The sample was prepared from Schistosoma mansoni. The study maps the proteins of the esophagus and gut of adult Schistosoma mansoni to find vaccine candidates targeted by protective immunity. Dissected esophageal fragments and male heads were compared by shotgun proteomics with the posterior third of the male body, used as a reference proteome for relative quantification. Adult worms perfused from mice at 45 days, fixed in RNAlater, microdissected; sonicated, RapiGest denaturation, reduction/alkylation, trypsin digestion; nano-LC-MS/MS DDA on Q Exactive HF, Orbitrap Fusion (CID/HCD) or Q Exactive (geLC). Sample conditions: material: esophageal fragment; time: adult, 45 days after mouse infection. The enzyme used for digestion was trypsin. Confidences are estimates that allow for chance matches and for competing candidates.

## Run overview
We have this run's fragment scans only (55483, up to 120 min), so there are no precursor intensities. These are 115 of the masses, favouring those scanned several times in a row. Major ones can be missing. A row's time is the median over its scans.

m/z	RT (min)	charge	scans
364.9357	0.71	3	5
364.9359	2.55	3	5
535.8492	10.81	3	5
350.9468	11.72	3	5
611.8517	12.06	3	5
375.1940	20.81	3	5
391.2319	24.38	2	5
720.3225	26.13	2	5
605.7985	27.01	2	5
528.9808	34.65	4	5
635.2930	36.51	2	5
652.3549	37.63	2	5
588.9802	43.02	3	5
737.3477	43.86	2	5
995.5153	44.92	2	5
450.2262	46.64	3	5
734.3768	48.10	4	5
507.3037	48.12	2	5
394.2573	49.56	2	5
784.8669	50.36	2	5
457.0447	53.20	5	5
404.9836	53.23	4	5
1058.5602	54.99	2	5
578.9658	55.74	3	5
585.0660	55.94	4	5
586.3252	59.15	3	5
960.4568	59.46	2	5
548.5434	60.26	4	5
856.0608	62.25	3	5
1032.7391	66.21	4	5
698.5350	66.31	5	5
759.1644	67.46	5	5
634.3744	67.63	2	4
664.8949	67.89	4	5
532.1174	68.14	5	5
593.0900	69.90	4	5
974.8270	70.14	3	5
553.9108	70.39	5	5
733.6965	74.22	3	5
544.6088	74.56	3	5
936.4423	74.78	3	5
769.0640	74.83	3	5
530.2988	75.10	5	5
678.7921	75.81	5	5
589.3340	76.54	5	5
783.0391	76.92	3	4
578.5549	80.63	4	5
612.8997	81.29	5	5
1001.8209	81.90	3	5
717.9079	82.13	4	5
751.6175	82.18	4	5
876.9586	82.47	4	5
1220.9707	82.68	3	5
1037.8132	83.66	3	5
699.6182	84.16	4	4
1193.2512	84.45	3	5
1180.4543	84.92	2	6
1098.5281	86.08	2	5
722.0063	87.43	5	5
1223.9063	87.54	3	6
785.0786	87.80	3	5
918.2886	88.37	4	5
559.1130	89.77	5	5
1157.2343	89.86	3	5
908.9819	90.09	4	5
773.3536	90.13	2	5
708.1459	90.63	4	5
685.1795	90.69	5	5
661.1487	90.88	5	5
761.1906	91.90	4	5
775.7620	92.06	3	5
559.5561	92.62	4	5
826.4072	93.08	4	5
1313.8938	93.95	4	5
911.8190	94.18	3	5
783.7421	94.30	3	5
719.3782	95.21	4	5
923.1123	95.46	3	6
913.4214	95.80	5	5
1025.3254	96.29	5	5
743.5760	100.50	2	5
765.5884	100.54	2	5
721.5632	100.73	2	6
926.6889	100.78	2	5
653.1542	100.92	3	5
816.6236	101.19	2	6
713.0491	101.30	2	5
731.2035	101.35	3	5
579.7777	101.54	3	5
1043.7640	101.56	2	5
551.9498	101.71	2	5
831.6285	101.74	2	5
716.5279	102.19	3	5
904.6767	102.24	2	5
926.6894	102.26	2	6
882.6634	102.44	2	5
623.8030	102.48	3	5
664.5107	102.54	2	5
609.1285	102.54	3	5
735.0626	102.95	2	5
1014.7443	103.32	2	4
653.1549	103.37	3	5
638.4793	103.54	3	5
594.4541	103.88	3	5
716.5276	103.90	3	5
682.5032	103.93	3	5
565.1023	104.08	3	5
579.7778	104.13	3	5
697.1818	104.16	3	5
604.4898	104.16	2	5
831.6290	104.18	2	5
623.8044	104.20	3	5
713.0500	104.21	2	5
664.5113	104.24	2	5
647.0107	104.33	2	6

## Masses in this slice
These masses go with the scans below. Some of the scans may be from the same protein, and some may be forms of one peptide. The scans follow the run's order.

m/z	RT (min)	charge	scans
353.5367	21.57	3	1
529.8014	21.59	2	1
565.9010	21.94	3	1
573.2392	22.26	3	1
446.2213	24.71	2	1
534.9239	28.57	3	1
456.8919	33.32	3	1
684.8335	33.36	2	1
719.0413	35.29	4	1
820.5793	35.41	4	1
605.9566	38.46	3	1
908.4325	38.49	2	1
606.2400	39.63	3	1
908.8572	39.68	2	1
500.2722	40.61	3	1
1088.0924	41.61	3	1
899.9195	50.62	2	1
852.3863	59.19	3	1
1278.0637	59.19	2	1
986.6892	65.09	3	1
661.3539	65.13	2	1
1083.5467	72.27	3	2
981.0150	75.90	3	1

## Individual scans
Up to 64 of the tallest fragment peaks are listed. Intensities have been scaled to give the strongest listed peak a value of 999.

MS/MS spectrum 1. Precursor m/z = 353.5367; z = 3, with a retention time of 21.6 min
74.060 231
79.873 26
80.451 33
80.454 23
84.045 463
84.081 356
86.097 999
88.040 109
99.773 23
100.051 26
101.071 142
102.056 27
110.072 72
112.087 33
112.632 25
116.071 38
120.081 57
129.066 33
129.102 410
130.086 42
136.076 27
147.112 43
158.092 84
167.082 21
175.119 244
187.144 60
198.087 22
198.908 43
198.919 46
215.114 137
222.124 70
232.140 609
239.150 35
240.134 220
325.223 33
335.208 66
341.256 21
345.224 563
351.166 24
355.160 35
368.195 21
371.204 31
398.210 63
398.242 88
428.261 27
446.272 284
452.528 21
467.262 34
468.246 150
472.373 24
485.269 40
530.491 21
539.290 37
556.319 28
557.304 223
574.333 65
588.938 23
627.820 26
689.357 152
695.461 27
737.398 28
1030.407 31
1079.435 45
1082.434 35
Peak labels: 74.060 is immonium T; 84.045 is immonium Q-17; 84.081 is immonium K-17; 86.097 is immonium L/I; 88.040 is immonium D; 101.071 is a1; 112.087 is immonium R-17; 120.081 is b2-18^2; 158.092 is y1-17; 175.119 is y1; 215.114 is y2-17; 232.140 is y2; 239.150 is b2-18; 240.134 is b2-17; 345.224 is y3; 428.261 is y4-18; 446.272 is y4; 467.262 is b4-18; 468.246 is b4-17; 485.269 is b4; 556.319 is y5-18; 557.304 is y5-17; 574.333 is y5; 689.357 is y6
Interpretation: QKIDQTIGR, very high
Source protein: Basement membrane-specific heparan sulfate proteoglycan core protein (A0A5K4F322)

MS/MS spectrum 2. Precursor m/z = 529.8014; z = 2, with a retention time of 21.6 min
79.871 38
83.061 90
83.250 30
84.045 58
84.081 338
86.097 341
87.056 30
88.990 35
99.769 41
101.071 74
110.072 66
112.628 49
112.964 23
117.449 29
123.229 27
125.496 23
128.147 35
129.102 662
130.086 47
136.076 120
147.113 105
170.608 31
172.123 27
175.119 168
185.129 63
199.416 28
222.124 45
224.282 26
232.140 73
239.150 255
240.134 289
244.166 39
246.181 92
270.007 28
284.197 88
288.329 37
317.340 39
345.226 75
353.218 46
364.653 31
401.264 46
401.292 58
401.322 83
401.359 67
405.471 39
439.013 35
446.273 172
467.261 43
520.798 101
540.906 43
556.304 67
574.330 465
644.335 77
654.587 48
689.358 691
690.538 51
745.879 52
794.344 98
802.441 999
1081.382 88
The same neutral mass as scan 1, in a different charge state and at about the same time. The peaks in common include scan 1's y1, y2, y3, y4, y5 and y6.
Peak labels: 84.045 is immonium Q-17; 84.081 is immonium K-17; 86.097 is immonium L/I; 101.071 is a1; 175.119 is y1; 232.140 is y2; 239.150 is b2-18; 240.134 is b2-17; 345.226 is y3; 353.218 is b3-17; 446.273 is y4; 467.261 is b4-18; 520.798 is parent-18^2; 574.330 is y5; 689.358 is y6; 802.441 is y7
Interpretation: QKIDQTIGR, very high
Source protein: Basement membrane-specific heparan sulfate proteoglycan core protein (A0A5K4F322)

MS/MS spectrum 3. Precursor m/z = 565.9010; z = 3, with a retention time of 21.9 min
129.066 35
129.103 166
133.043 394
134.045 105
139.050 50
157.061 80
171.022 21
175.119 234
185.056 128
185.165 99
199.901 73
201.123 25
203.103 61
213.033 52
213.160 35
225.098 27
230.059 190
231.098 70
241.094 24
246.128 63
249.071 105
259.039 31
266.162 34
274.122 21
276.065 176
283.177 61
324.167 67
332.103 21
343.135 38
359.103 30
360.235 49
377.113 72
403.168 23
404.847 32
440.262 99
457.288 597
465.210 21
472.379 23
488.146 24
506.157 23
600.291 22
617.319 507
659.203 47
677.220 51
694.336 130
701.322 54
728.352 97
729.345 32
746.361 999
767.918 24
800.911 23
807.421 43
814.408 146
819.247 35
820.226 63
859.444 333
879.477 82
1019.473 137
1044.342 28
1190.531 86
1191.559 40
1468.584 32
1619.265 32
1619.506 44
Peak labels: 133.043 is a1; 134.045 is a1 iso1; 175.119 is y1; 203.103 is TE-28 internal; 231.098 is TE internal; 246.128 is C[+57.0215]I-28 internal; 274.122 is C[+57.0215]I internal; 276.065 is b2; 283.177 is PGK internal; 332.103 is GNC[+57.0215] internal; 359.103 is b3-18; 360.235 is y3; 377.113 is b3; 403.168 is C[+57.0215]IE internal; 440.262 is y4-17; 457.288 is y4; 488.146 is b4-18; 506.157 is b4; 600.291 is y5-17; 617.319 is y5; 659.203 is b6-18; 677.220 is b6; 728.352 is y6-18; 746.361 is y6; 819.247 is b7-18; 820.226 is b7-17; 859.444 is y7; 1019.473 is y8; 1190.531 is y10
Interpretation: C[+57.0215]DTEGNC[+57.0215]IEC[+57.0215]PGKR, very high
Source protein: Basement membrane-specific heparan sulfate proteoglycan core protein (A0A5K4F322)

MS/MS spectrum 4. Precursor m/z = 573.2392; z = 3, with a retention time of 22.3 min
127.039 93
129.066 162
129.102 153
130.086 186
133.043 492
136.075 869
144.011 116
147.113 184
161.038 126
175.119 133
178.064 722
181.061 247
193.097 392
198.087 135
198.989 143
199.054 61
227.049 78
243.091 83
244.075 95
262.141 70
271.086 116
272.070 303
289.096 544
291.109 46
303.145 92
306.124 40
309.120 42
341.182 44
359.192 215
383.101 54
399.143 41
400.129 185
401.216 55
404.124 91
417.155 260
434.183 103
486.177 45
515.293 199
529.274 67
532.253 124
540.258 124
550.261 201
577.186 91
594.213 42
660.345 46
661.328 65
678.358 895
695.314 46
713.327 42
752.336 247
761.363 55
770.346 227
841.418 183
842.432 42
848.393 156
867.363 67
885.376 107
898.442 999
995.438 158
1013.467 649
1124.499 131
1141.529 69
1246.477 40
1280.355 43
Peak labels: 129.102 is y1-18; 130.086 is y1-17; 133.043 is a1; 136.075 is immonium Y; 147.113 is y1; 262.141 is y2; 271.086 is b2-18; 272.070 is b2-17; 289.096 is b2; 341.182 is y3-18; 359.192 is y3; 399.143 is b3-18; 400.129 is b3-17; 404.124 is C[+57.0215]QD internal; 417.155 is b3; 515.293 is y4; 532.253 is YRPD internal; 540.258 is GYYR internal; 577.186 is b4; 660.345 is y5-18; 661.328 is y5-17; 678.358 is y5; 841.418 is y6; 898.442 is y7; 1013.467 is y8; 1124.499 is y9-17; 1141.529 is y9
Interpretation: C[+57.0215]QQC[+57.0215]QDGYYRPDK, very high
Source protein: Basement membrane-specific heparan sulfate proteoglycan core protein (A0A5K4F322)

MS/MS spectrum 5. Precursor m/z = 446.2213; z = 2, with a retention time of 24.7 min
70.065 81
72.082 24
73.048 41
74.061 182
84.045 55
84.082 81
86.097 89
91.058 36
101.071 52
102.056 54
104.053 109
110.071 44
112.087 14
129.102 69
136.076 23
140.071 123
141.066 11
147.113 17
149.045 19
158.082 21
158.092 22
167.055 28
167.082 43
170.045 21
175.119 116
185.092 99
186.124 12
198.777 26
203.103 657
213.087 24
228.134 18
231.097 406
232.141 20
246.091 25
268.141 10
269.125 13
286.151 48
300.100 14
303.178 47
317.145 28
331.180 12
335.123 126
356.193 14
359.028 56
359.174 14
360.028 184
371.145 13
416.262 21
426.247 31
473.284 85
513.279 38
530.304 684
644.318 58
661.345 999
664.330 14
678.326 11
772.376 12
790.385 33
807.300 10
Peak labels: 74.061 is a1; 84.045 is immonium E-18; 86.097 is immonium L/I; 101.071 is immonium Q; 102.056 is immonium E; 104.053 is immonium M; 112.087 is immonium R-17; 158.092 is y1-17; 175.119 is y1; 203.103 is a2; 213.087 is b2-18; 228.134 is GGL internal; 231.097 is b2; 246.091 is MGG internal; 286.151 is y2-17; 303.178 is y2; 331.180 is y6^2; 356.193 is GGLQ internal; 359.174 is MGGL internal; 416.262 is y3; 473.284 is y4; 513.279 is y5-17; 530.304 is y5; 644.318 is y6-17; 661.345 is y6; 772.376 is y7-18; 790.385 is y7
Interpretation: TEMGGLQR, very high
Source protein: Basement membrane-specific heparan sulfate proteoglycan core protein (A0A5K4F322)

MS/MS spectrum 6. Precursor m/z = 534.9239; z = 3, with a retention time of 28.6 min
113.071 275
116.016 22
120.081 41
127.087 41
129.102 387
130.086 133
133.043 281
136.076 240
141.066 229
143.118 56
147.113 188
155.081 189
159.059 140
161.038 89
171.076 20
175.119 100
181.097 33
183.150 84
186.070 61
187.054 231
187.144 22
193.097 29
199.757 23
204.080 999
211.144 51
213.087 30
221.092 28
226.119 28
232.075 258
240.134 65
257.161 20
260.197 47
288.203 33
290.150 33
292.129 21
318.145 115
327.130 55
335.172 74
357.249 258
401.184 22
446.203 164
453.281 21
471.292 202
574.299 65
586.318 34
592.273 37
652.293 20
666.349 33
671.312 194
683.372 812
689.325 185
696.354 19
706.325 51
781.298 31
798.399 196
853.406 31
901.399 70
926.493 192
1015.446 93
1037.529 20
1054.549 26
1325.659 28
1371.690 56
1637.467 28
Peak labels: 127.087 is PG-28 internal; 129.102 is y1-18; 130.086 is y1-17; 133.043 is a1; 136.076 is immonium Y; 147.113 is y1; 155.081 is PG internal; 183.150 is PL-28 internal; 193.097 is GY-28 internal; 204.080 is a2; 211.144 is PL internal; 213.087 is DP internal; 221.092 is GY internal; 226.119 is APG internal; 232.075 is b2; 257.161 is QK internal; 260.197 is y2; 292.129 is YQ internal; 318.145 is PGY internal; 327.130 is PDN internal; 357.249 is y3; 446.203 is PGYQ internal; 453.281 is y4-18; 471.292 is y4; 574.299 is PGYQK internal; 586.318 is y5; 666.349 is y6-17; 683.372 is y6; 689.325 is PGYQKD internal; 798.399 is y7; 926.493 is y8; 1037.529 is y9-17; 1054.549 is y9; 1371.690 is y12
Interpretation: C[+57.0215]APGYQKDPDNPLK, very high
Source protein: Basement membrane-specific heparan sulfate proteoglycan core protein (A0A5K4F322)

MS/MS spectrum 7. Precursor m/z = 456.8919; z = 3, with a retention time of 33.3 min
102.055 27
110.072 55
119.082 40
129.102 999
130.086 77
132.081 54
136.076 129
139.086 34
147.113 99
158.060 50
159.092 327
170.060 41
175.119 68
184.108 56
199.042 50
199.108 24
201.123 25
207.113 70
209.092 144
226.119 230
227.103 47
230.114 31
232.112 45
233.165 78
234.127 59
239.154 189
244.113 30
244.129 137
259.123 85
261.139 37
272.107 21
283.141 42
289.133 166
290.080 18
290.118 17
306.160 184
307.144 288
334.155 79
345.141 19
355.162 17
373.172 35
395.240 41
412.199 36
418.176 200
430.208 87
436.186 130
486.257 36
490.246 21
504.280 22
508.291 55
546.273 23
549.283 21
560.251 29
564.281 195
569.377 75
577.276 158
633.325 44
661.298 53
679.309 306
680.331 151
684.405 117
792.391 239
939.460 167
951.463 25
Peak labels: 102.055 is immonium E; 129.102 is y1-18; 130.086 is y1-17; 147.113 is y1; 159.092 is immonium W; 226.119 is b2-18; 227.103 is b2-17; 244.129 is b2; 289.133 is y2-18; 290.080 is EC[+57.0215] internal; 290.118 is y2-17; 306.160 is WF-28 internal; 307.144 is y2; 334.155 is WF internal; 355.162 is DKE-18 internal; 373.172 is DKE internal; 412.199 is b3-18; 418.176 is y3-18; 430.208 is b3; 436.186 is y3; 486.257 is IDKE internal; 504.280 is FIDK internal; 546.273 is y4-18; 549.283 is a4; 560.251 is b4-17; 564.281 is y4; 577.276 is b4; 661.298 is y5-18; 679.309 is y5; 792.391 is y6; 939.460 is y7
Interpretation: DKWFIDKEC[+57.0215]K, very high
Source protein: Basement membrane-specific heparan sulfate proteoglycan core protein (A0A5K4F322)

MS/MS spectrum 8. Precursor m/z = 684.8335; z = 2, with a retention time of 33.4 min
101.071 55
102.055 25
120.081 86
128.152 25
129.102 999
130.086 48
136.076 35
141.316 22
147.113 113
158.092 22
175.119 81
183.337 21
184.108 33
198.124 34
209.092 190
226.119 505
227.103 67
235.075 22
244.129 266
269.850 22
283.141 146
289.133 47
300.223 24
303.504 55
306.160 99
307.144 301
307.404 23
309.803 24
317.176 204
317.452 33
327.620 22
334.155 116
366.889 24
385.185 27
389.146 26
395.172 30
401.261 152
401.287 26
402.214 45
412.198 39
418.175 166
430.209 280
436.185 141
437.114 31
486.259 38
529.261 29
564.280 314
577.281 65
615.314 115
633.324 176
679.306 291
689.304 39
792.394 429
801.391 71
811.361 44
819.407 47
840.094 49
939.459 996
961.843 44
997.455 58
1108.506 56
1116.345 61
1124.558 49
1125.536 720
The same neutral mass as scan 7, at another charge and at about the same time. Recurring here: that scan's b4, y1, y2, y3, y4, y5, y6 and y7.
Peak labels: 102.055 is immonium E; 120.081 is immonium F; 129.102 is y1-18; 130.086 is y1-17; 147.113 is y1; 226.119 is b2-18; 227.103 is b2-17; 244.129 is b2; 289.133 is y2-18; 306.160 is WF-28 internal; 307.144 is y2; 334.155 is WF internal; 402.214 is a3; 412.198 is b3-18; 418.175 is y3-18; 430.209 is b3; 436.185 is y3; 486.259 is IDKE internal; 564.280 is y4; 577.281 is b4; 679.306 is y5; 792.394 is y6; 939.459 is y7; 1108.506 is y8-17; 1125.536 is y8
Interpretation: DKWFIDKEC[+57.0215]K, very high
Source protein: Basement membrane-specific heparan sulfate proteoglycan core protein (A0A5K4F322)

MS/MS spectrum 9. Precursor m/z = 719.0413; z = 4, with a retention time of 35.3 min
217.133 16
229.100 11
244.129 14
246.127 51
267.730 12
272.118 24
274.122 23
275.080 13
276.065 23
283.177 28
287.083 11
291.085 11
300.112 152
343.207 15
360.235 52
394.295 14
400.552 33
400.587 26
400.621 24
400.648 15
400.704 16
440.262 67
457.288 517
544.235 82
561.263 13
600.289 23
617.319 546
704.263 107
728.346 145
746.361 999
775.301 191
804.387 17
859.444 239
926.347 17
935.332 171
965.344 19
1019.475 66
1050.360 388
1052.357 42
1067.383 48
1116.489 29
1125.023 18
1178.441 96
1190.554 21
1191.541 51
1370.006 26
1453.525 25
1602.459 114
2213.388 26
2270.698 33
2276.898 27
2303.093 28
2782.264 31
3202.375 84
Compared with scan 3, this peptide measures about 1177.45 Da heavier. The peaks in common include scan 3's y3, y4, y5, y6, y7 and y8.
Peak labels: 244.129 is DK internal; 246.127 is C[+57.0215]I-28 internal; 272.118 is a2; 274.122 is C[+57.0215]I internal; 275.080 is NC[+57.0215] internal; 276.065 is C[+57.0215]D internal; 283.177 is PGK internal; 300.112 is b2; 343.207 is y3-17; 360.235 is y3; 440.262 is y4-17; 457.288 is y4; 544.235 is b4; 561.263 is RPFC[+57.0215] internal; 600.289 is y5-17; 617.319 is y5; 704.263 is b5; 728.346 is y6-18; 746.361 is y6; 775.301 is b6; 859.444 is y7; 935.332 is b7; 1019.475 is y8; 1050.360 is b8; 1116.489 is y9-17
Interpretation: C[+39.9949]RPFC[+57.0215]AC[+57.0215]DKC[+57.0215]DTEGNC[+57.0215]IEC[+57.0215]PGKR, moderate
Source protein: Basement membrane-specific heparan sulfate proteoglycan core protein (A0A5K4F322), if the peptide is right

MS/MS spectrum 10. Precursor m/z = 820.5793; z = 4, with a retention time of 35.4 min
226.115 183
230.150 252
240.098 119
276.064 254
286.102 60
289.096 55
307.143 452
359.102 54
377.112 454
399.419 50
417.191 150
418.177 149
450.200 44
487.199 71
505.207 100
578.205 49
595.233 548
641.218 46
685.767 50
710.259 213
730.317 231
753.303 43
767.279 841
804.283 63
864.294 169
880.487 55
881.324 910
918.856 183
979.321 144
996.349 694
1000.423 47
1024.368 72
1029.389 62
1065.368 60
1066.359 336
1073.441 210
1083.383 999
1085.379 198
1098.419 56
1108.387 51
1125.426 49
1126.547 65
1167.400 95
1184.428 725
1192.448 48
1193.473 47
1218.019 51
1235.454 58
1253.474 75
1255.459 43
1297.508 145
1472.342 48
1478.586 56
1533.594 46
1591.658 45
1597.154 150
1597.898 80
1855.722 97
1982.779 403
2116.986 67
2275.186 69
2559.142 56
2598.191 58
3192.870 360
Peak labels: 230.150 is TK internal; 276.064 is b2; 289.096 is C[+57.0215]Q internal; 307.143 is y2; 359.102 is b3-18; 377.112 is b3; 417.191 is y3-18; 418.177 is y3-17; 450.200 is YGTQ internal; 487.199 is b4-18; 505.207 is b4; 578.205 is y4-17; 595.233 is y4; 641.218 is PMDC[+57.0215]H internal; 685.767 is b11^2; 710.259 is y5; 730.317 is b6; 767.279 is y6; 804.283 is PMDC[+57.0215]HY internal; 864.294 is y7-17; 881.324 is y7; 918.856 is b15-18^2; 979.321 is y8-17; 996.349 is y8; 1065.368 is y9-18; 1066.359 is y9-17; 1073.441 is b9; 1083.383 is y9; 1167.400 is y10-17; 1184.428 is y10; 1297.508 is y11; 1533.594 is b12; 1982.779 is b16
Interpretation: C[+57.0215]DTKPQPMDC[+57.0215]HYYGTQLTSDNGDC[+57.0215]QC[+57.0215]K, very high
Source protein: Basement membrane-specific heparan sulfate proteoglycan core protein (A0A5K4F322)

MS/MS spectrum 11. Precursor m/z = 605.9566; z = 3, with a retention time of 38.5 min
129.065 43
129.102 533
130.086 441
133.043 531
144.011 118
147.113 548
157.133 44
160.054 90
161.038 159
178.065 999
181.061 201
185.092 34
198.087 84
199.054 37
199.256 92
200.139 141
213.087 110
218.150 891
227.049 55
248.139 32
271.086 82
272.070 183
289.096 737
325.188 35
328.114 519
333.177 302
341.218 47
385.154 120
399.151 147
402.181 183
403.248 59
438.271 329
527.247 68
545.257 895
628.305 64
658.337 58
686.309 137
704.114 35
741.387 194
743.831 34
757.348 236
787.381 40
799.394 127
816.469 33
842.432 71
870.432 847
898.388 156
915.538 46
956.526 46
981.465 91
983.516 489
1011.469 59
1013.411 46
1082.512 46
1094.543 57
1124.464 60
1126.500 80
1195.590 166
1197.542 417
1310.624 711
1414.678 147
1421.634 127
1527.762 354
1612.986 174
Peak labels: 129.102 is y1-18; 130.086 is y1-17; 133.043 is a1; 147.113 is y1; 185.092 is PD-28 internal; 200.139 is y2-18; 213.087 is PD internal; 218.150 is y2; 271.086 is b2-18; 272.070 is b2-17; 289.096 is b2; 328.114 is PDD internal; 333.177 is y3; 385.154 is b3-17; 399.151 is PDDA internal; 402.181 is b3; 527.247 is y5-18; 545.257 is y5; 658.337 is y6; 787.381 is y7; 1011.469 is b9-18; 1414.678 is y13; 1527.762 is y14
Interpretation: C[+57.0215]QLAIDRGDELPDDAK, very high
Source protein: Basement membrane-specific heparan sulfate proteoglycan core protein (A0A5K4F322)

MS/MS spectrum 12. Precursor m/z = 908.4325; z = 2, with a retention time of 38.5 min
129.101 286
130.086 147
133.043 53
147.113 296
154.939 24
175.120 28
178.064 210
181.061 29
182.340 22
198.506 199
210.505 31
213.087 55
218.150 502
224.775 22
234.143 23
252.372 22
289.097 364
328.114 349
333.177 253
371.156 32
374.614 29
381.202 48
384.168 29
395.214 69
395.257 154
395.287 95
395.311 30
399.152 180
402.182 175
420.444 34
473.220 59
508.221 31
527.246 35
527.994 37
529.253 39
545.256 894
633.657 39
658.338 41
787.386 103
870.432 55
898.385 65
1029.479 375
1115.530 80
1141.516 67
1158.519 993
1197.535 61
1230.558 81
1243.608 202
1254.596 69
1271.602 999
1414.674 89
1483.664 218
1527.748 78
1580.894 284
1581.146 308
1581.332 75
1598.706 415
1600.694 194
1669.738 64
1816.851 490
The same neutral mass as scan 11, at another charge and at about the same time. The peaks in common include that scan's y1, y2, y3, y5, y6, y7, y13 and y14.
Peak labels: 129.101 is y1-18; 130.086 is y1-17; 133.043 is a1; 147.113 is y1; 213.087 is PD internal; 218.150 is y2; 289.097 is b2; 328.114 is PDD internal; 333.177 is y3; 384.168 is b3-18; 399.152 is PDDA internal; 402.182 is b3; 473.220 is b4; 527.246 is y5-18; 545.256 is y5; 658.338 is y6; 787.386 is y7; 1029.479 is b9; 1115.530 is y10; 1158.519 is b10; 1230.558 is y11; 1243.608 is a11; 1271.602 is b11; 1414.674 is y13; 1483.664 is b13; 1527.748 is y14; 1598.706 is b14; 1669.738 is b15
Interpretation: C[+57.0215]QLAIDRGDELPDDAK, very high
Source protein: Basement membrane-specific heparan sulfate proteoglycan core protein (A0A5K4F322)

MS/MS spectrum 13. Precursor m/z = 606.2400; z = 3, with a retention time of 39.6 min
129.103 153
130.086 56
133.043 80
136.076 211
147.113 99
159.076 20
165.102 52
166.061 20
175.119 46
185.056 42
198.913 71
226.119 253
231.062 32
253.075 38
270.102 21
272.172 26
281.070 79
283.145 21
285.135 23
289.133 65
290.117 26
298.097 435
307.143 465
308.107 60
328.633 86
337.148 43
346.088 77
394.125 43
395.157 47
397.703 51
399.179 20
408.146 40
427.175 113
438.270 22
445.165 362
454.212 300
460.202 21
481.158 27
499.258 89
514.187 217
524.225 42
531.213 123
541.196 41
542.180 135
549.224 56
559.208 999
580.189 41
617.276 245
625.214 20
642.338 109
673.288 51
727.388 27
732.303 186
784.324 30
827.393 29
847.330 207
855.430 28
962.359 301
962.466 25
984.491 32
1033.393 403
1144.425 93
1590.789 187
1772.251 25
Peak labels: 129.103 is y1-18; 130.086 is y1-17; 133.043 is a1; 136.076 is immonium Y; 147.113 is y1; 226.119 is PQ internal; 231.062 is DD internal; 270.102 is a2; 285.135 is HF internal; 289.133 is y2-18; 290.117 is y2-17; 298.097 is b2; 307.143 is y2; 308.107 is FC[+57.0215] internal; 328.633 is b5^2; 346.088 is DDD internal; 394.125 is DDY internal; 399.179 is HFN internal; 445.165 is b3; 454.212 is y3; 531.213 is a4; 541.196 is b4-18; 542.180 is b4-17; 559.208 is b4; 617.276 is y4; 732.303 is y5; 784.324 is b6; 847.330 is y6; 962.359 is y7; 1033.393 is y8; 1144.425 is y9-17
Interpretation: C[+57.0215]HFNPQADDDYFC[+57.0215]K, very high
Source protein: Basement membrane-specific heparan sulfate proteoglycan core protein (A0A5K4F322)

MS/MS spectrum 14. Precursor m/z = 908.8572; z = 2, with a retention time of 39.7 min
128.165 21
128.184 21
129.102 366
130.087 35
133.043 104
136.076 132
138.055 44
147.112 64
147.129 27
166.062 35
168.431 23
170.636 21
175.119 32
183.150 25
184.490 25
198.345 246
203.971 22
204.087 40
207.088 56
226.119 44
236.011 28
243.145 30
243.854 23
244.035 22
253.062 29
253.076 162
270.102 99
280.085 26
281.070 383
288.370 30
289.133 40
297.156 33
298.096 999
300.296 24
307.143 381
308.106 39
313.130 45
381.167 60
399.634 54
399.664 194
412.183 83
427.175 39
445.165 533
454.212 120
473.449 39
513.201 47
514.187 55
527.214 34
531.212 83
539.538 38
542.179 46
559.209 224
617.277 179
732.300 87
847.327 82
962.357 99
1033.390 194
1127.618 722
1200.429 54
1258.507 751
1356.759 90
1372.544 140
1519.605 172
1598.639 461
The same neutral mass as scan 13, in a different charge state and at about the same time. Recurring here: scan 13's y1, y2, y3, y4, y5, y6, y7 and y8.
Peak labels: 129.102 is y1-18; 130.087 is y1-17; 133.043 is a1; 136.076 is immonium Y; 147.112 is y1; 226.119 is PQ internal; 270.102 is a2; 280.085 is b2-18; 289.133 is y2-18; 297.156 is PQA internal; 298.096 is b2; 307.143 is y2; 308.106 is FC[+57.0215] internal; 412.183 is PQAD internal; 445.165 is b3; 454.212 is y3; 531.212 is a4; 542.179 is b4-17; 559.209 is b4; 617.277 is y4; 732.300 is y5; 847.327 is y6; 962.357 is y7; 1033.390 is y8; 1200.429 is b10; 1258.507 is y10; 1372.544 is y11; 1519.605 is y12
Interpretation: C[+57.0215]HFNPQADDDYFC[+57.0215]K, very high
Source protein: Basement membrane-specific heparan sulfate proteoglycan core protein (A0A5K4F322)

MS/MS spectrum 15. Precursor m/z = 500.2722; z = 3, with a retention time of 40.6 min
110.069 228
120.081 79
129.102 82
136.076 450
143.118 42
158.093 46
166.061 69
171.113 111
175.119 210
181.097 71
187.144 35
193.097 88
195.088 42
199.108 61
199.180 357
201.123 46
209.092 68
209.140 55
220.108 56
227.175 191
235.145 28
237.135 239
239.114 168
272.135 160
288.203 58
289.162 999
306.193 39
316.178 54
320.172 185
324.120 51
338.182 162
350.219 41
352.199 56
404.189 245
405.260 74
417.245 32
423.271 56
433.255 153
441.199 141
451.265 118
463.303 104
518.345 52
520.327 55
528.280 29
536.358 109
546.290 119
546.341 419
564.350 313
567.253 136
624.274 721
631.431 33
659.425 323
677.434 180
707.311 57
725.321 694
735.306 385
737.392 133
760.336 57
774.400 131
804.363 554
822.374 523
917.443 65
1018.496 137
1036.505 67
Peak labels: 110.069 is immonium H; 136.076 is immonium Y; 158.093 is y1-17; 171.113 is PT-28 internal; 175.119 is y1; 181.097 is PT-18 internal; 199.108 is PT internal; 199.180 is a2; 209.140 is VH-28 internal; 227.175 is b2; 237.135 is VH internal; 239.114 is HT internal; 272.135 is y2-17; 289.162 is y2; 320.172 is VHT-18 internal; 338.182 is VHT internal; 350.219 is LVH internal; 352.199 is HTI internal; 404.189 is y3; 451.265 is LVHT internal; 463.303 is b4; 536.358 is a5; 546.341 is b5-18; 564.350 is b5; 567.253 is y4; 624.274 is y5; 659.425 is b6-18; 677.434 is b6; 707.311 is y6-18; 725.321 is y6; 804.363 is y7-18; 822.374 is y7; 917.443 is y8-18; 1018.496 is y9-18; 1036.505 is y9
Interpretation: LLVHTIPTGYDNR, very high
Source protein: Basement membrane-specific heparan sulfate proteoglycan core protein (A0A5K4F322)

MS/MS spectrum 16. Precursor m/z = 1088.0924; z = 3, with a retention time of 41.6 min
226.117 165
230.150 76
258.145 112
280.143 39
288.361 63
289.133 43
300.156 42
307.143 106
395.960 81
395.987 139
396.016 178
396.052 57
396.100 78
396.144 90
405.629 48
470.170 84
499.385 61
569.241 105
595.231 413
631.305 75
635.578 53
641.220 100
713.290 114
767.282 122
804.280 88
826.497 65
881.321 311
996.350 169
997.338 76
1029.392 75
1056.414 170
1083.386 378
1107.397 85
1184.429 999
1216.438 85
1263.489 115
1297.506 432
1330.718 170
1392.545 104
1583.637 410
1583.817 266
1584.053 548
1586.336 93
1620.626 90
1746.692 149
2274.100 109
Relative to scan 10, the neutral mass is about 17.03 Da lighter. Recurring here: scan 10's y2, y4, y6, y7, y8, y9, y10 and y11. Shifted by that mass: that scan's b6 to 713.290, b9 to 1056.414.
Peak labels: 230.150 is TK internal; 289.133 is y2-18; 307.143 is y2; 595.231 is y4; 641.220 is PMDC[+57.0215]H internal; 713.290 is b6; 767.282 is y6; 804.280 is PMDC[+57.0215]HY internal; 881.321 is y7; 996.350 is y8; 1056.414 is b9; 1083.386 is y9; 1184.429 is y10; 1216.438 is b10; 1297.506 is y11; 1583.637 is y14; 1746.692 is y15
Interpretation: C[+57.0215]DTKPQ[-17.0265]PMDC[+57.0215]HYYGTQLTSDNGDC[+57.0215]QC[+57.0215]K, low
Source protein: Basement membrane-specific heparan sulfate proteoglycan core protein (A0A5K4F322), if the peptide is right

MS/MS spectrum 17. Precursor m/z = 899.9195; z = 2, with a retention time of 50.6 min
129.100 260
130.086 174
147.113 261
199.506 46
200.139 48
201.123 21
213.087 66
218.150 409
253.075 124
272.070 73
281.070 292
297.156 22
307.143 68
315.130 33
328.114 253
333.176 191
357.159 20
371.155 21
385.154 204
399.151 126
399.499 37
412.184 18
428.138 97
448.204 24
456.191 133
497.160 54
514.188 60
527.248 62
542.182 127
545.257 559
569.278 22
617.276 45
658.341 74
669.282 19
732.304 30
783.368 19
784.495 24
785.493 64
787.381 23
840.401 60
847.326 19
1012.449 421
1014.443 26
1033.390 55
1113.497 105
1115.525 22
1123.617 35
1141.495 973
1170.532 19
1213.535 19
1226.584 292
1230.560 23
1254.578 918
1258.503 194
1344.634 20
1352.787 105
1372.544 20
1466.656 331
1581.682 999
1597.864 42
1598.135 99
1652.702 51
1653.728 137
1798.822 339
Compared with scan 11, this peptide measures about 17.02 Da lighter. Shared peaks include that scan's y1, y2, y3, y5, y6 and y7. Moved by the same mass: that scan's b2 to 272.070, b3 to 385.154.
Peak labels: 130.086 is y1-17; 147.113 is y1; 200.139 is y2-18; 201.123 is y2-17; 213.087 is PD internal; 218.150 is y2; 272.070 is b2; 328.114 is PDD internal; 333.176 is y3; 357.159 is a3; 385.154 is b3; 399.151 is PDDA internal; 448.204 is y4; 456.191 is b4; 527.248 is y5-18; 545.257 is y5; 569.278 is b5; 658.341 is y6; 787.381 is y7; 840.401 is b7; 1012.449 is b9; 1113.497 is a10; 1115.525 is y10; 1141.495 is b10; 1213.535 is y11-17; 1226.584 is a11; 1230.560 is y11; 1254.578 is b11; 1466.656 is b13; 1581.682 is b14; 1798.822 is parent
Interpretation: C[+57.0215]Q[-17.0265]LAIDRGDELPDDAK, moderate
Source protein: Basement membrane-specific heparan sulfate proteoglycan core protein (A0A5K4F322), if the peptide is right

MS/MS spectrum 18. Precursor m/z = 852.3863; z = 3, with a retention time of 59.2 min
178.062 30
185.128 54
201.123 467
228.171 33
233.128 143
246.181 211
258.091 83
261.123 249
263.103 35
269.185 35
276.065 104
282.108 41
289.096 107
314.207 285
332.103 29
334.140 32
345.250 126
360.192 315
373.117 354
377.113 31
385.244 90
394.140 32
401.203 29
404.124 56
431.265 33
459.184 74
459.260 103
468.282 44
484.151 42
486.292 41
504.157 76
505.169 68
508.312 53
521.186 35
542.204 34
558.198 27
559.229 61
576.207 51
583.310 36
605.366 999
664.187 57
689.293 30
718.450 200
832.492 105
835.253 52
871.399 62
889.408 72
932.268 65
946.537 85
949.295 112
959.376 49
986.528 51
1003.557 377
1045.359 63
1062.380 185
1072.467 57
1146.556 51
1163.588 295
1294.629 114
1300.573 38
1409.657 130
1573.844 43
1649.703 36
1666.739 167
Peak labels: 185.128 is LA internal; 201.123 is b2; 228.171 is y2-18; 233.128 is PY-28 internal; 246.181 is y2; 258.091 is PC[+57.0215] internal; 261.123 is PY internal; 276.065 is DC[+57.0215] internal; 289.096 is C[+57.0215]Q internal; 314.207 is b3; 332.103 is C[+57.0215]GN internal; 345.250 is y3; 360.192 is PYV internal; 373.117 is PC[+57.0215]D internal; 377.113 is TDC[+57.0215] internal; 385.244 is b4; 401.203 is LATD internal; 404.124 is DC[+57.0215]Q internal; 459.260 is PYVV internal; 468.282 is b5-18; 486.292 is b5; 504.157 is PC[+57.0215]DM internal; 505.169 is TDC[+57.0215]Q internal; 508.312 is y4; 583.310 is b6-18; 605.366 is y5; 664.187 is PC[+57.0215]DMC[+57.0215] internal; 718.450 is y6; 832.492 is y7; 871.399 is b8-18; 889.408 is b8; 946.537 is y8; 986.528 is y9-17; 1003.557 is y9; 1146.556 is y10-17; 1163.588 is y10; 1294.629 is y11; 1409.657 is y12; 1649.703 is y14-17; 1666.739 is y14
Interpretation: SLLATDC[+57.0215]QPC[+57.0215]DMC[+57.0215]GNNLPYVVK, very high
Source protein: Basement membrane-specific heparan sulfate proteoglycan core protein (A0A5K4F322)
Likely interfering peptide: FDAADIIDEC[+57.0215]ASYSK [z=2] - 263.103 is b2; 334.140 is b3; 959.376 is y8; 1072.467 is y9; 1300.573 is y11

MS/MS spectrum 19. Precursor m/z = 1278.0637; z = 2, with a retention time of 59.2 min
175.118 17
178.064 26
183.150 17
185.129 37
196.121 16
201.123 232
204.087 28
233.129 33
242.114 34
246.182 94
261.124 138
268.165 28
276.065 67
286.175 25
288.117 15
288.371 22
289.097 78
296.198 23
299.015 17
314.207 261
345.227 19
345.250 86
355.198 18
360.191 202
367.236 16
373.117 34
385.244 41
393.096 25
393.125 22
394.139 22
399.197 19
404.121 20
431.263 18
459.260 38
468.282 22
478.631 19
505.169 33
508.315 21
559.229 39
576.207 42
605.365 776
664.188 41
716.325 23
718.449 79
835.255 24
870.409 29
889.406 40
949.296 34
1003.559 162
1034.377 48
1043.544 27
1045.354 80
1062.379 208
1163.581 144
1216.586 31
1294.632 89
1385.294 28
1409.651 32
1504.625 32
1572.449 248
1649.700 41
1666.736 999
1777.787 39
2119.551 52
The same neutral mass as scan 18, at another charge and at about the same time. Shared peaks include that scan's y4, y5, y6, y9, y10, y11, y12 and y14.
Peak labels: 185.129 is LA internal; 201.123 is b2; 233.129 is PY-28 internal; 246.182 is y2; 261.124 is PY internal; 268.165 is LAT-18 internal; 276.065 is DC[+57.0215] internal; 286.175 is LAT internal; 288.117 is ATD internal; 289.097 is C[+57.0215]Q internal; 296.198 is b3-18; 314.207 is b3; 345.250 is y3; 360.191 is PYV internal; 367.236 is b4-18; 373.117 is PC[+57.0215]D internal; 385.244 is b4; 399.197 is GNNL internal; 404.121 is DC[+57.0215]Q internal; 459.260 is PYVV internal; 468.282 is b5-18; 505.169 is TDC[+57.0215]Q internal; 508.315 is y4; 605.365 is y5; 664.188 is PC[+57.0215]DMC[+57.0215] internal; 718.449 is y6; 889.406 is b8; 1003.559 is y9; 1163.581 is y10; 1294.632 is y11; 1409.651 is y12; 1649.700 is y14-17; 1666.736 is y14; 1777.787 is y15-17
Interpretation: SLLATDC[+57.0215]QPC[+57.0215]DMC[+57.0215]GNNLPYVVK, high
Source protein: Basement membrane-specific heparan sulfate proteoglycan core protein (A0A5K4F322)

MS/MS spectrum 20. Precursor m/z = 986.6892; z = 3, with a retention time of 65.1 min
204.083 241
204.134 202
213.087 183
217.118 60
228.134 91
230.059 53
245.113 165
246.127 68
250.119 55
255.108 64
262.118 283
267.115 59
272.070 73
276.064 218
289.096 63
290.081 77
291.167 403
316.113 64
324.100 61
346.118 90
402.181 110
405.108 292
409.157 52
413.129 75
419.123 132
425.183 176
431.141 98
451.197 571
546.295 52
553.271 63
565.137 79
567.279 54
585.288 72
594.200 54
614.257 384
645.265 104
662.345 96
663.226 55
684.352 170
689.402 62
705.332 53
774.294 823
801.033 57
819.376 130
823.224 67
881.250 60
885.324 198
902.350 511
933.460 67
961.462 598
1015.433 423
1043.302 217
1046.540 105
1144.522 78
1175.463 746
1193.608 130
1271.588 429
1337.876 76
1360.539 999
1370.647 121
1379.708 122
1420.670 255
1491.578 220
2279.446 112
Peak labels: 204.134 is y2; 262.118 is FN internal; 272.070 is EC[+57.0215]-18 internal; 276.064 is b2; 289.096 is QC[+57.0215] internal; 290.081 is EC[+57.0215] internal; 291.167 is y3; 316.113 is EEG internal; 324.100 is C[+57.0215]Y internal; 346.118 is GQC[+57.0215] internal; 402.181 is QC[+57.0215]L internal; 405.108 is b3; 409.157 is NYM internal; 419.123 is EC[+57.0215]E internal; 425.183 is YFN internal; 451.197 is y4; 565.137 is b4; 614.257 is y5; 774.294 is y6; 823.224 is b6; 885.324 is y7-17; 902.350 is y7; 1015.433 is y8; 1043.302 is b8; 1175.463 is y9; 1360.539 is y11; 1491.578 is y12
Interpretation: C[+57.0215]DEC[+57.0215]EEGYFNYMGQC[+57.0215]LQC[+57.0215]YC[+57.0215]SGK, very high
Source protein: Basement membrane-specific heparan sulfate proteoglycan core protein (A0A5K4F322)

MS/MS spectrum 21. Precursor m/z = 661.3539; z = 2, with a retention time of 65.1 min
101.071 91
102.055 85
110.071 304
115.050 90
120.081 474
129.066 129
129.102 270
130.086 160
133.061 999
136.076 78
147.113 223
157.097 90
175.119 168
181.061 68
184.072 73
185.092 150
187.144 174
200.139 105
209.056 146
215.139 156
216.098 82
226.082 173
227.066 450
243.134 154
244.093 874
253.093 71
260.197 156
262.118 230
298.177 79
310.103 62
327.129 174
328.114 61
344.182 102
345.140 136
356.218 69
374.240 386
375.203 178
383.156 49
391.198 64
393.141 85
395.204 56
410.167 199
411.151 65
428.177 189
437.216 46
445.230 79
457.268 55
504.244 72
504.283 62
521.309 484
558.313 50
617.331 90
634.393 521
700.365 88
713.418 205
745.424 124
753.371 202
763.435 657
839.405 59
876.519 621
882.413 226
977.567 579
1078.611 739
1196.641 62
Peak labels: 101.071 is immonium Q; 102.055 is immonium E; 120.081 is immonium F; 129.102 is y1-18; 130.086 is y1-17; 147.113 is y1; 187.144 is TL-28 internal; 215.139 is TL internal; 216.098 is a2; 226.082 is b2-18; 227.066 is b2-17; 243.134 is LE internal; 244.093 is b2; 260.197 is y2; 262.118 is FN internal; 327.129 is b3-18; 328.114 is b3-17; 344.182 is TLE internal; 345.140 is b3; 356.218 is LEL internal; 374.240 is y3; 375.203 is LFN internal; 428.177 is b4-18; 445.230 is TTLE internal; 457.268 is TLEL internal; 504.244 is ELFN internal; 504.283 is y4-17; 521.309 is y4; 634.393 is y5; 745.424 is y6-18; 763.435 is y6; 876.519 is y7; 977.567 is y8; 1078.611 is y9
Interpretation: DQTTLELFNIK, very high
Source protein: Basement membrane-specific heparan sulfate proteoglycan core protein (A0A5K4F322)

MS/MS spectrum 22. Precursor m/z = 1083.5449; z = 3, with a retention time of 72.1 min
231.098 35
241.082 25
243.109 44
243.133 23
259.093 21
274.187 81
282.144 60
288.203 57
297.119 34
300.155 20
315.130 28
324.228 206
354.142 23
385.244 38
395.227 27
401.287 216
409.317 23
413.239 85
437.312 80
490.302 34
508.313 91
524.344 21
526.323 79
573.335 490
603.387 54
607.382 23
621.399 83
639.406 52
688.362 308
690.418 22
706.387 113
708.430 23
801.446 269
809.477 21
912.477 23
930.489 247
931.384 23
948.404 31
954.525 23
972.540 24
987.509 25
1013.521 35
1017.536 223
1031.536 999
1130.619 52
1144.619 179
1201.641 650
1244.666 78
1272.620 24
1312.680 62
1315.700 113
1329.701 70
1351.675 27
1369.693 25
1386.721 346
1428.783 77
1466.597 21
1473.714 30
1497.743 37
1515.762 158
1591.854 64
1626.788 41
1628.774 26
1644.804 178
Peak labels: 231.098 is TE internal; 241.082 is EE-18 internal; 243.109 is NQ internal; 243.133 is IE internal; 259.093 is EE internal; 282.144 is b3-18; 288.203 is y2; 297.119 is EGQ-18 internal; 300.155 is b3; 315.130 is EGQ internal; 324.228 is PII internal; 385.244 is a4; 395.227 is b4-18; 401.287 is y3; 413.239 is b4; 437.312 is PIIL internal; 508.313 is b5-18; 524.344 is PIILS internal; 526.323 is b5; 573.335 is y5; 621.399 is b6-18; 639.406 is b6; 688.362 is y6; 708.430 is b7-18; 801.446 is y7; 809.477 is b8-18; 912.477 is y8-18; 930.489 is y8; 972.540 is b9-18; 1013.521 is y9-18; 1031.536 is y9; 1144.619 is y10; 1201.641 is y11; 1312.680 is y12-17; 1329.701 is y12; 1369.693 is y13-17; 1386.721 is y13; 1473.714 is b14-18; 1497.743 is y14-18; 1515.762 is y14; 1626.788 is y15-18; 1644.804 is y15
Interpretation: TTPIILSTYNQDGSIEEGQGITEIDGDILR, very high
Source protein: Basement membrane-specific heparan sulfate proteoglycan core protein (A0A5K4F322)
Likely interfering peptide: GGVM[+15.9949]SQYLANLPVDGFIDVR [z=2] - 274.187 is y2; 706.387 is y6; 1017.536 is y9; 1130.619 is y10; 1244.666 is y11; 1315.700 is y12; 1428.783 is y13; 1591.854 is y14

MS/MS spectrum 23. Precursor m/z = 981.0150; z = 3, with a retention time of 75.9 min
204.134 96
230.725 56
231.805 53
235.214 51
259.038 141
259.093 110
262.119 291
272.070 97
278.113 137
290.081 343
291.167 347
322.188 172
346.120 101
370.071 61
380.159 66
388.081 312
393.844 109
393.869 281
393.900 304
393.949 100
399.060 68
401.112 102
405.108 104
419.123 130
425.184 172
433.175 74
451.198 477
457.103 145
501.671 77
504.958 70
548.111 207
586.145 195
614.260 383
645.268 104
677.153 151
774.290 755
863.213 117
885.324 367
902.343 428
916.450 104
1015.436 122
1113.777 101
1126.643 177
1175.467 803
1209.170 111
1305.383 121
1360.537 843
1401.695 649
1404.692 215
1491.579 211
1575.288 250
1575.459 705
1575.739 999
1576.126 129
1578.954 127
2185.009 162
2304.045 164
Relative to scan 20, the neutral mass is about 17.02 Da lighter. The peaks in common include that scan's y4, y5, y6, y7, y8, y9, y11 and y12. Shifted by that mass: that scan's b2 to 259.038, b3 to 388.081, b4 to 548.111.
Peak labels: 204.134 is y2; 259.038 is b2; 259.093 is EE internal; 262.119 is FN internal; 272.070 is EC[+57.0215]-18 internal; 278.113 is NY internal; 290.081 is EC[+57.0215] internal; 291.167 is y3; 346.120 is GQC[+57.0215] internal; 370.071 is b3-18; 388.081 is b3; 401.112 is EC[+57.0215]E-18 internal; 405.108 is DEC[+57.0215] internal; 419.123 is EC[+57.0215]E internal; 425.184 is YFN internal; 451.198 is y4; 548.111 is b4; 614.260 is y5; 677.153 is b5; 774.290 is y6; 863.213 is b7; 885.324 is y7-17; 902.343 is y7; 1015.436 is y8; 1175.467 is y9; 1360.537 is y11; 1491.579 is y12
Interpretation: C[+39.9949]DEC[+57.0215]EEGYFNYMGQC[+57.0215]LQC[+57.0215]YC[+57.0215]SGK, moderate
Source protein: Basement membrane-specific heparan sulfate proteoglycan core protein (A0A5K4F322), if the peptide is right

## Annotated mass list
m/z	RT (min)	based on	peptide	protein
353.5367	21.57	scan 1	QKIDQTIGR	Basement membrane-specific heparan sulfate proteoglycan core protein (A0A5K4F322)
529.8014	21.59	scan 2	QKIDQTIGR	Basement membrane-specific heparan sulfate proteoglycan core protein (A0A5K4F322)
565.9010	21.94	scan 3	C[+57.0215]DTEGNC[+57.0215]IEC[+57.0215]PGKR	Basement membrane-specific heparan sulfate proteoglycan core protein (A0A5K4F322)
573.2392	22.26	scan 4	C[+57.0215]QQC[+57.0215]QDGYYRPDK	Basement membrane-specific heparan sulfate proteoglycan core protein (A0A5K4F322)
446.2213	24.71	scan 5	TEMGGLQR	Basement membrane-specific heparan sulfate proteoglycan core protein (A0A5K4F322)
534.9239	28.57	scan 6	C[+57.0215]APGYQKDPDNPLK	Basement membrane-specific heparan sulfate proteoglycan core protein (A0A5K4F322)
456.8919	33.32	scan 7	DKWFIDKEC[+57.0215]K	Basement membrane-specific heparan sulfate proteoglycan core protein (A0A5K4F322)
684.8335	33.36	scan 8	DKWFIDKEC[+57.0215]K	Basement membrane-specific heparan sulfate proteoglycan core protein (A0A5K4F322)
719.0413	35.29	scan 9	C[+39.9949]RPFC[+57.0215]AC[+57.0215]DKC[+57.0215]DTEGNC[+57.0215]IEC[+57.0215]PGKR (uncertain)	Basement membrane-specific heparan sulfate proteoglycan core protein (A0A5K4F322), if the peptide is right
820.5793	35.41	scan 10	C[+57.0215]DTKPQPMDC[+57.0215]HYYGTQLTSDNGDC[+57.0215]QC[+57.0215]K	Basement membrane-specific heparan sulfate proteoglycan core protein (A0A5K4F322)
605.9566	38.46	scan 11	C[+57.0215]QLAIDRGDELPDDAK	Basement membrane-specific heparan sulfate proteoglycan core protein (A0A5K4F322)
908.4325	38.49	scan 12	C[+57.0215]QLAIDRGDELPDDAK	Basement membrane-specific heparan sulfate proteoglycan core protein (A0A5K4F322)
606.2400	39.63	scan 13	C[+57.0215]HFNPQADDDYFC[+57.0215]K	Basement membrane-specific heparan sulfate proteoglycan core protein (A0A5K4F322)
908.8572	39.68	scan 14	C[+57.0215]HFNPQADDDYFC[+57.0215]K	Basement membrane-specific heparan sulfate proteoglycan core protein (A0A5K4F322)
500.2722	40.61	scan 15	LLVHTIPTGYDNR	Basement membrane-specific heparan sulfate proteoglycan core protein (A0A5K4F322)
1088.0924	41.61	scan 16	C[+57.0215]DTKPQ[-17.0265]PMDC[+57.0215]HYYGTQLTSDNGDC[+57.0215]QC[+57.0215]K (uncertain)	Basement membrane-specific heparan sulfate proteoglycan core protein (A0A5K4F322), if the peptide is right
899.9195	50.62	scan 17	C[+57.0215]Q[-17.0265]LAIDRGDELPDDAK (uncertain)	Basement membrane-specific heparan sulfate proteoglycan core protein (A0A5K4F322), if the peptide is right
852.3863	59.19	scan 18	SLLATDC[+57.0215]QPC[+57.0215]DMC[+57.0215]GNNLPYVVK	Basement membrane-specific heparan sulfate proteoglycan core protein (A0A5K4F322)
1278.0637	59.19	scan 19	SLLATDC[+57.0215]QPC[+57.0215]DMC[+57.0215]GNNLPYVVK	Basement membrane-specific heparan sulfate proteoglycan core protein (A0A5K4F322)
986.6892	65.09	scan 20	C[+57.0215]DEC[+57.0215]EEGYFNYMGQC[+57.0215]LQC[+57.0215]YC[+57.0215]SGK	Basement membrane-specific heparan sulfate proteoglycan core protein (A0A5K4F322)
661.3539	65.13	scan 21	DQTTLELFNIK	Basement membrane-specific heparan sulfate proteoglycan core protein (A0A5K4F322)
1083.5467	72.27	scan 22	TTPIILSTYNQDGSIEEGQGITEIDGDILR	Basement membrane-specific heparan sulfate proteoglycan core protein (A0A5K4F322)
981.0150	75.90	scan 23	C[+39.9949]DEC[+57.0215]EEGYFNYMGQC[+57.0215]LQC[+57.0215]YC[+57.0215]SGK (uncertain)	Basement membrane-specific heparan sulfate proteoglycan core protein (A0A5K4F322), if the peptide is right

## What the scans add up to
- Scans 1, 2, 3, 4, 5, 6, 7, 8, 10, 11, 12, 13, 14, 15, 18, 19, 20, 21 and 22: 14 peptides of Basement membrane-specific heparan sulfate proteoglycan core protein (A0A5K4F322). These scans cover residues 987-1016, 1082-1094, 1103-1121, 1143-1153, 1187-1200, 1210-1223, 1228-1262, 1264-1277, 1294-1336, 1344-1366 and 1383-1390 of its 6807 residues. Scans 9, 16, 17 and 23 may belong here too.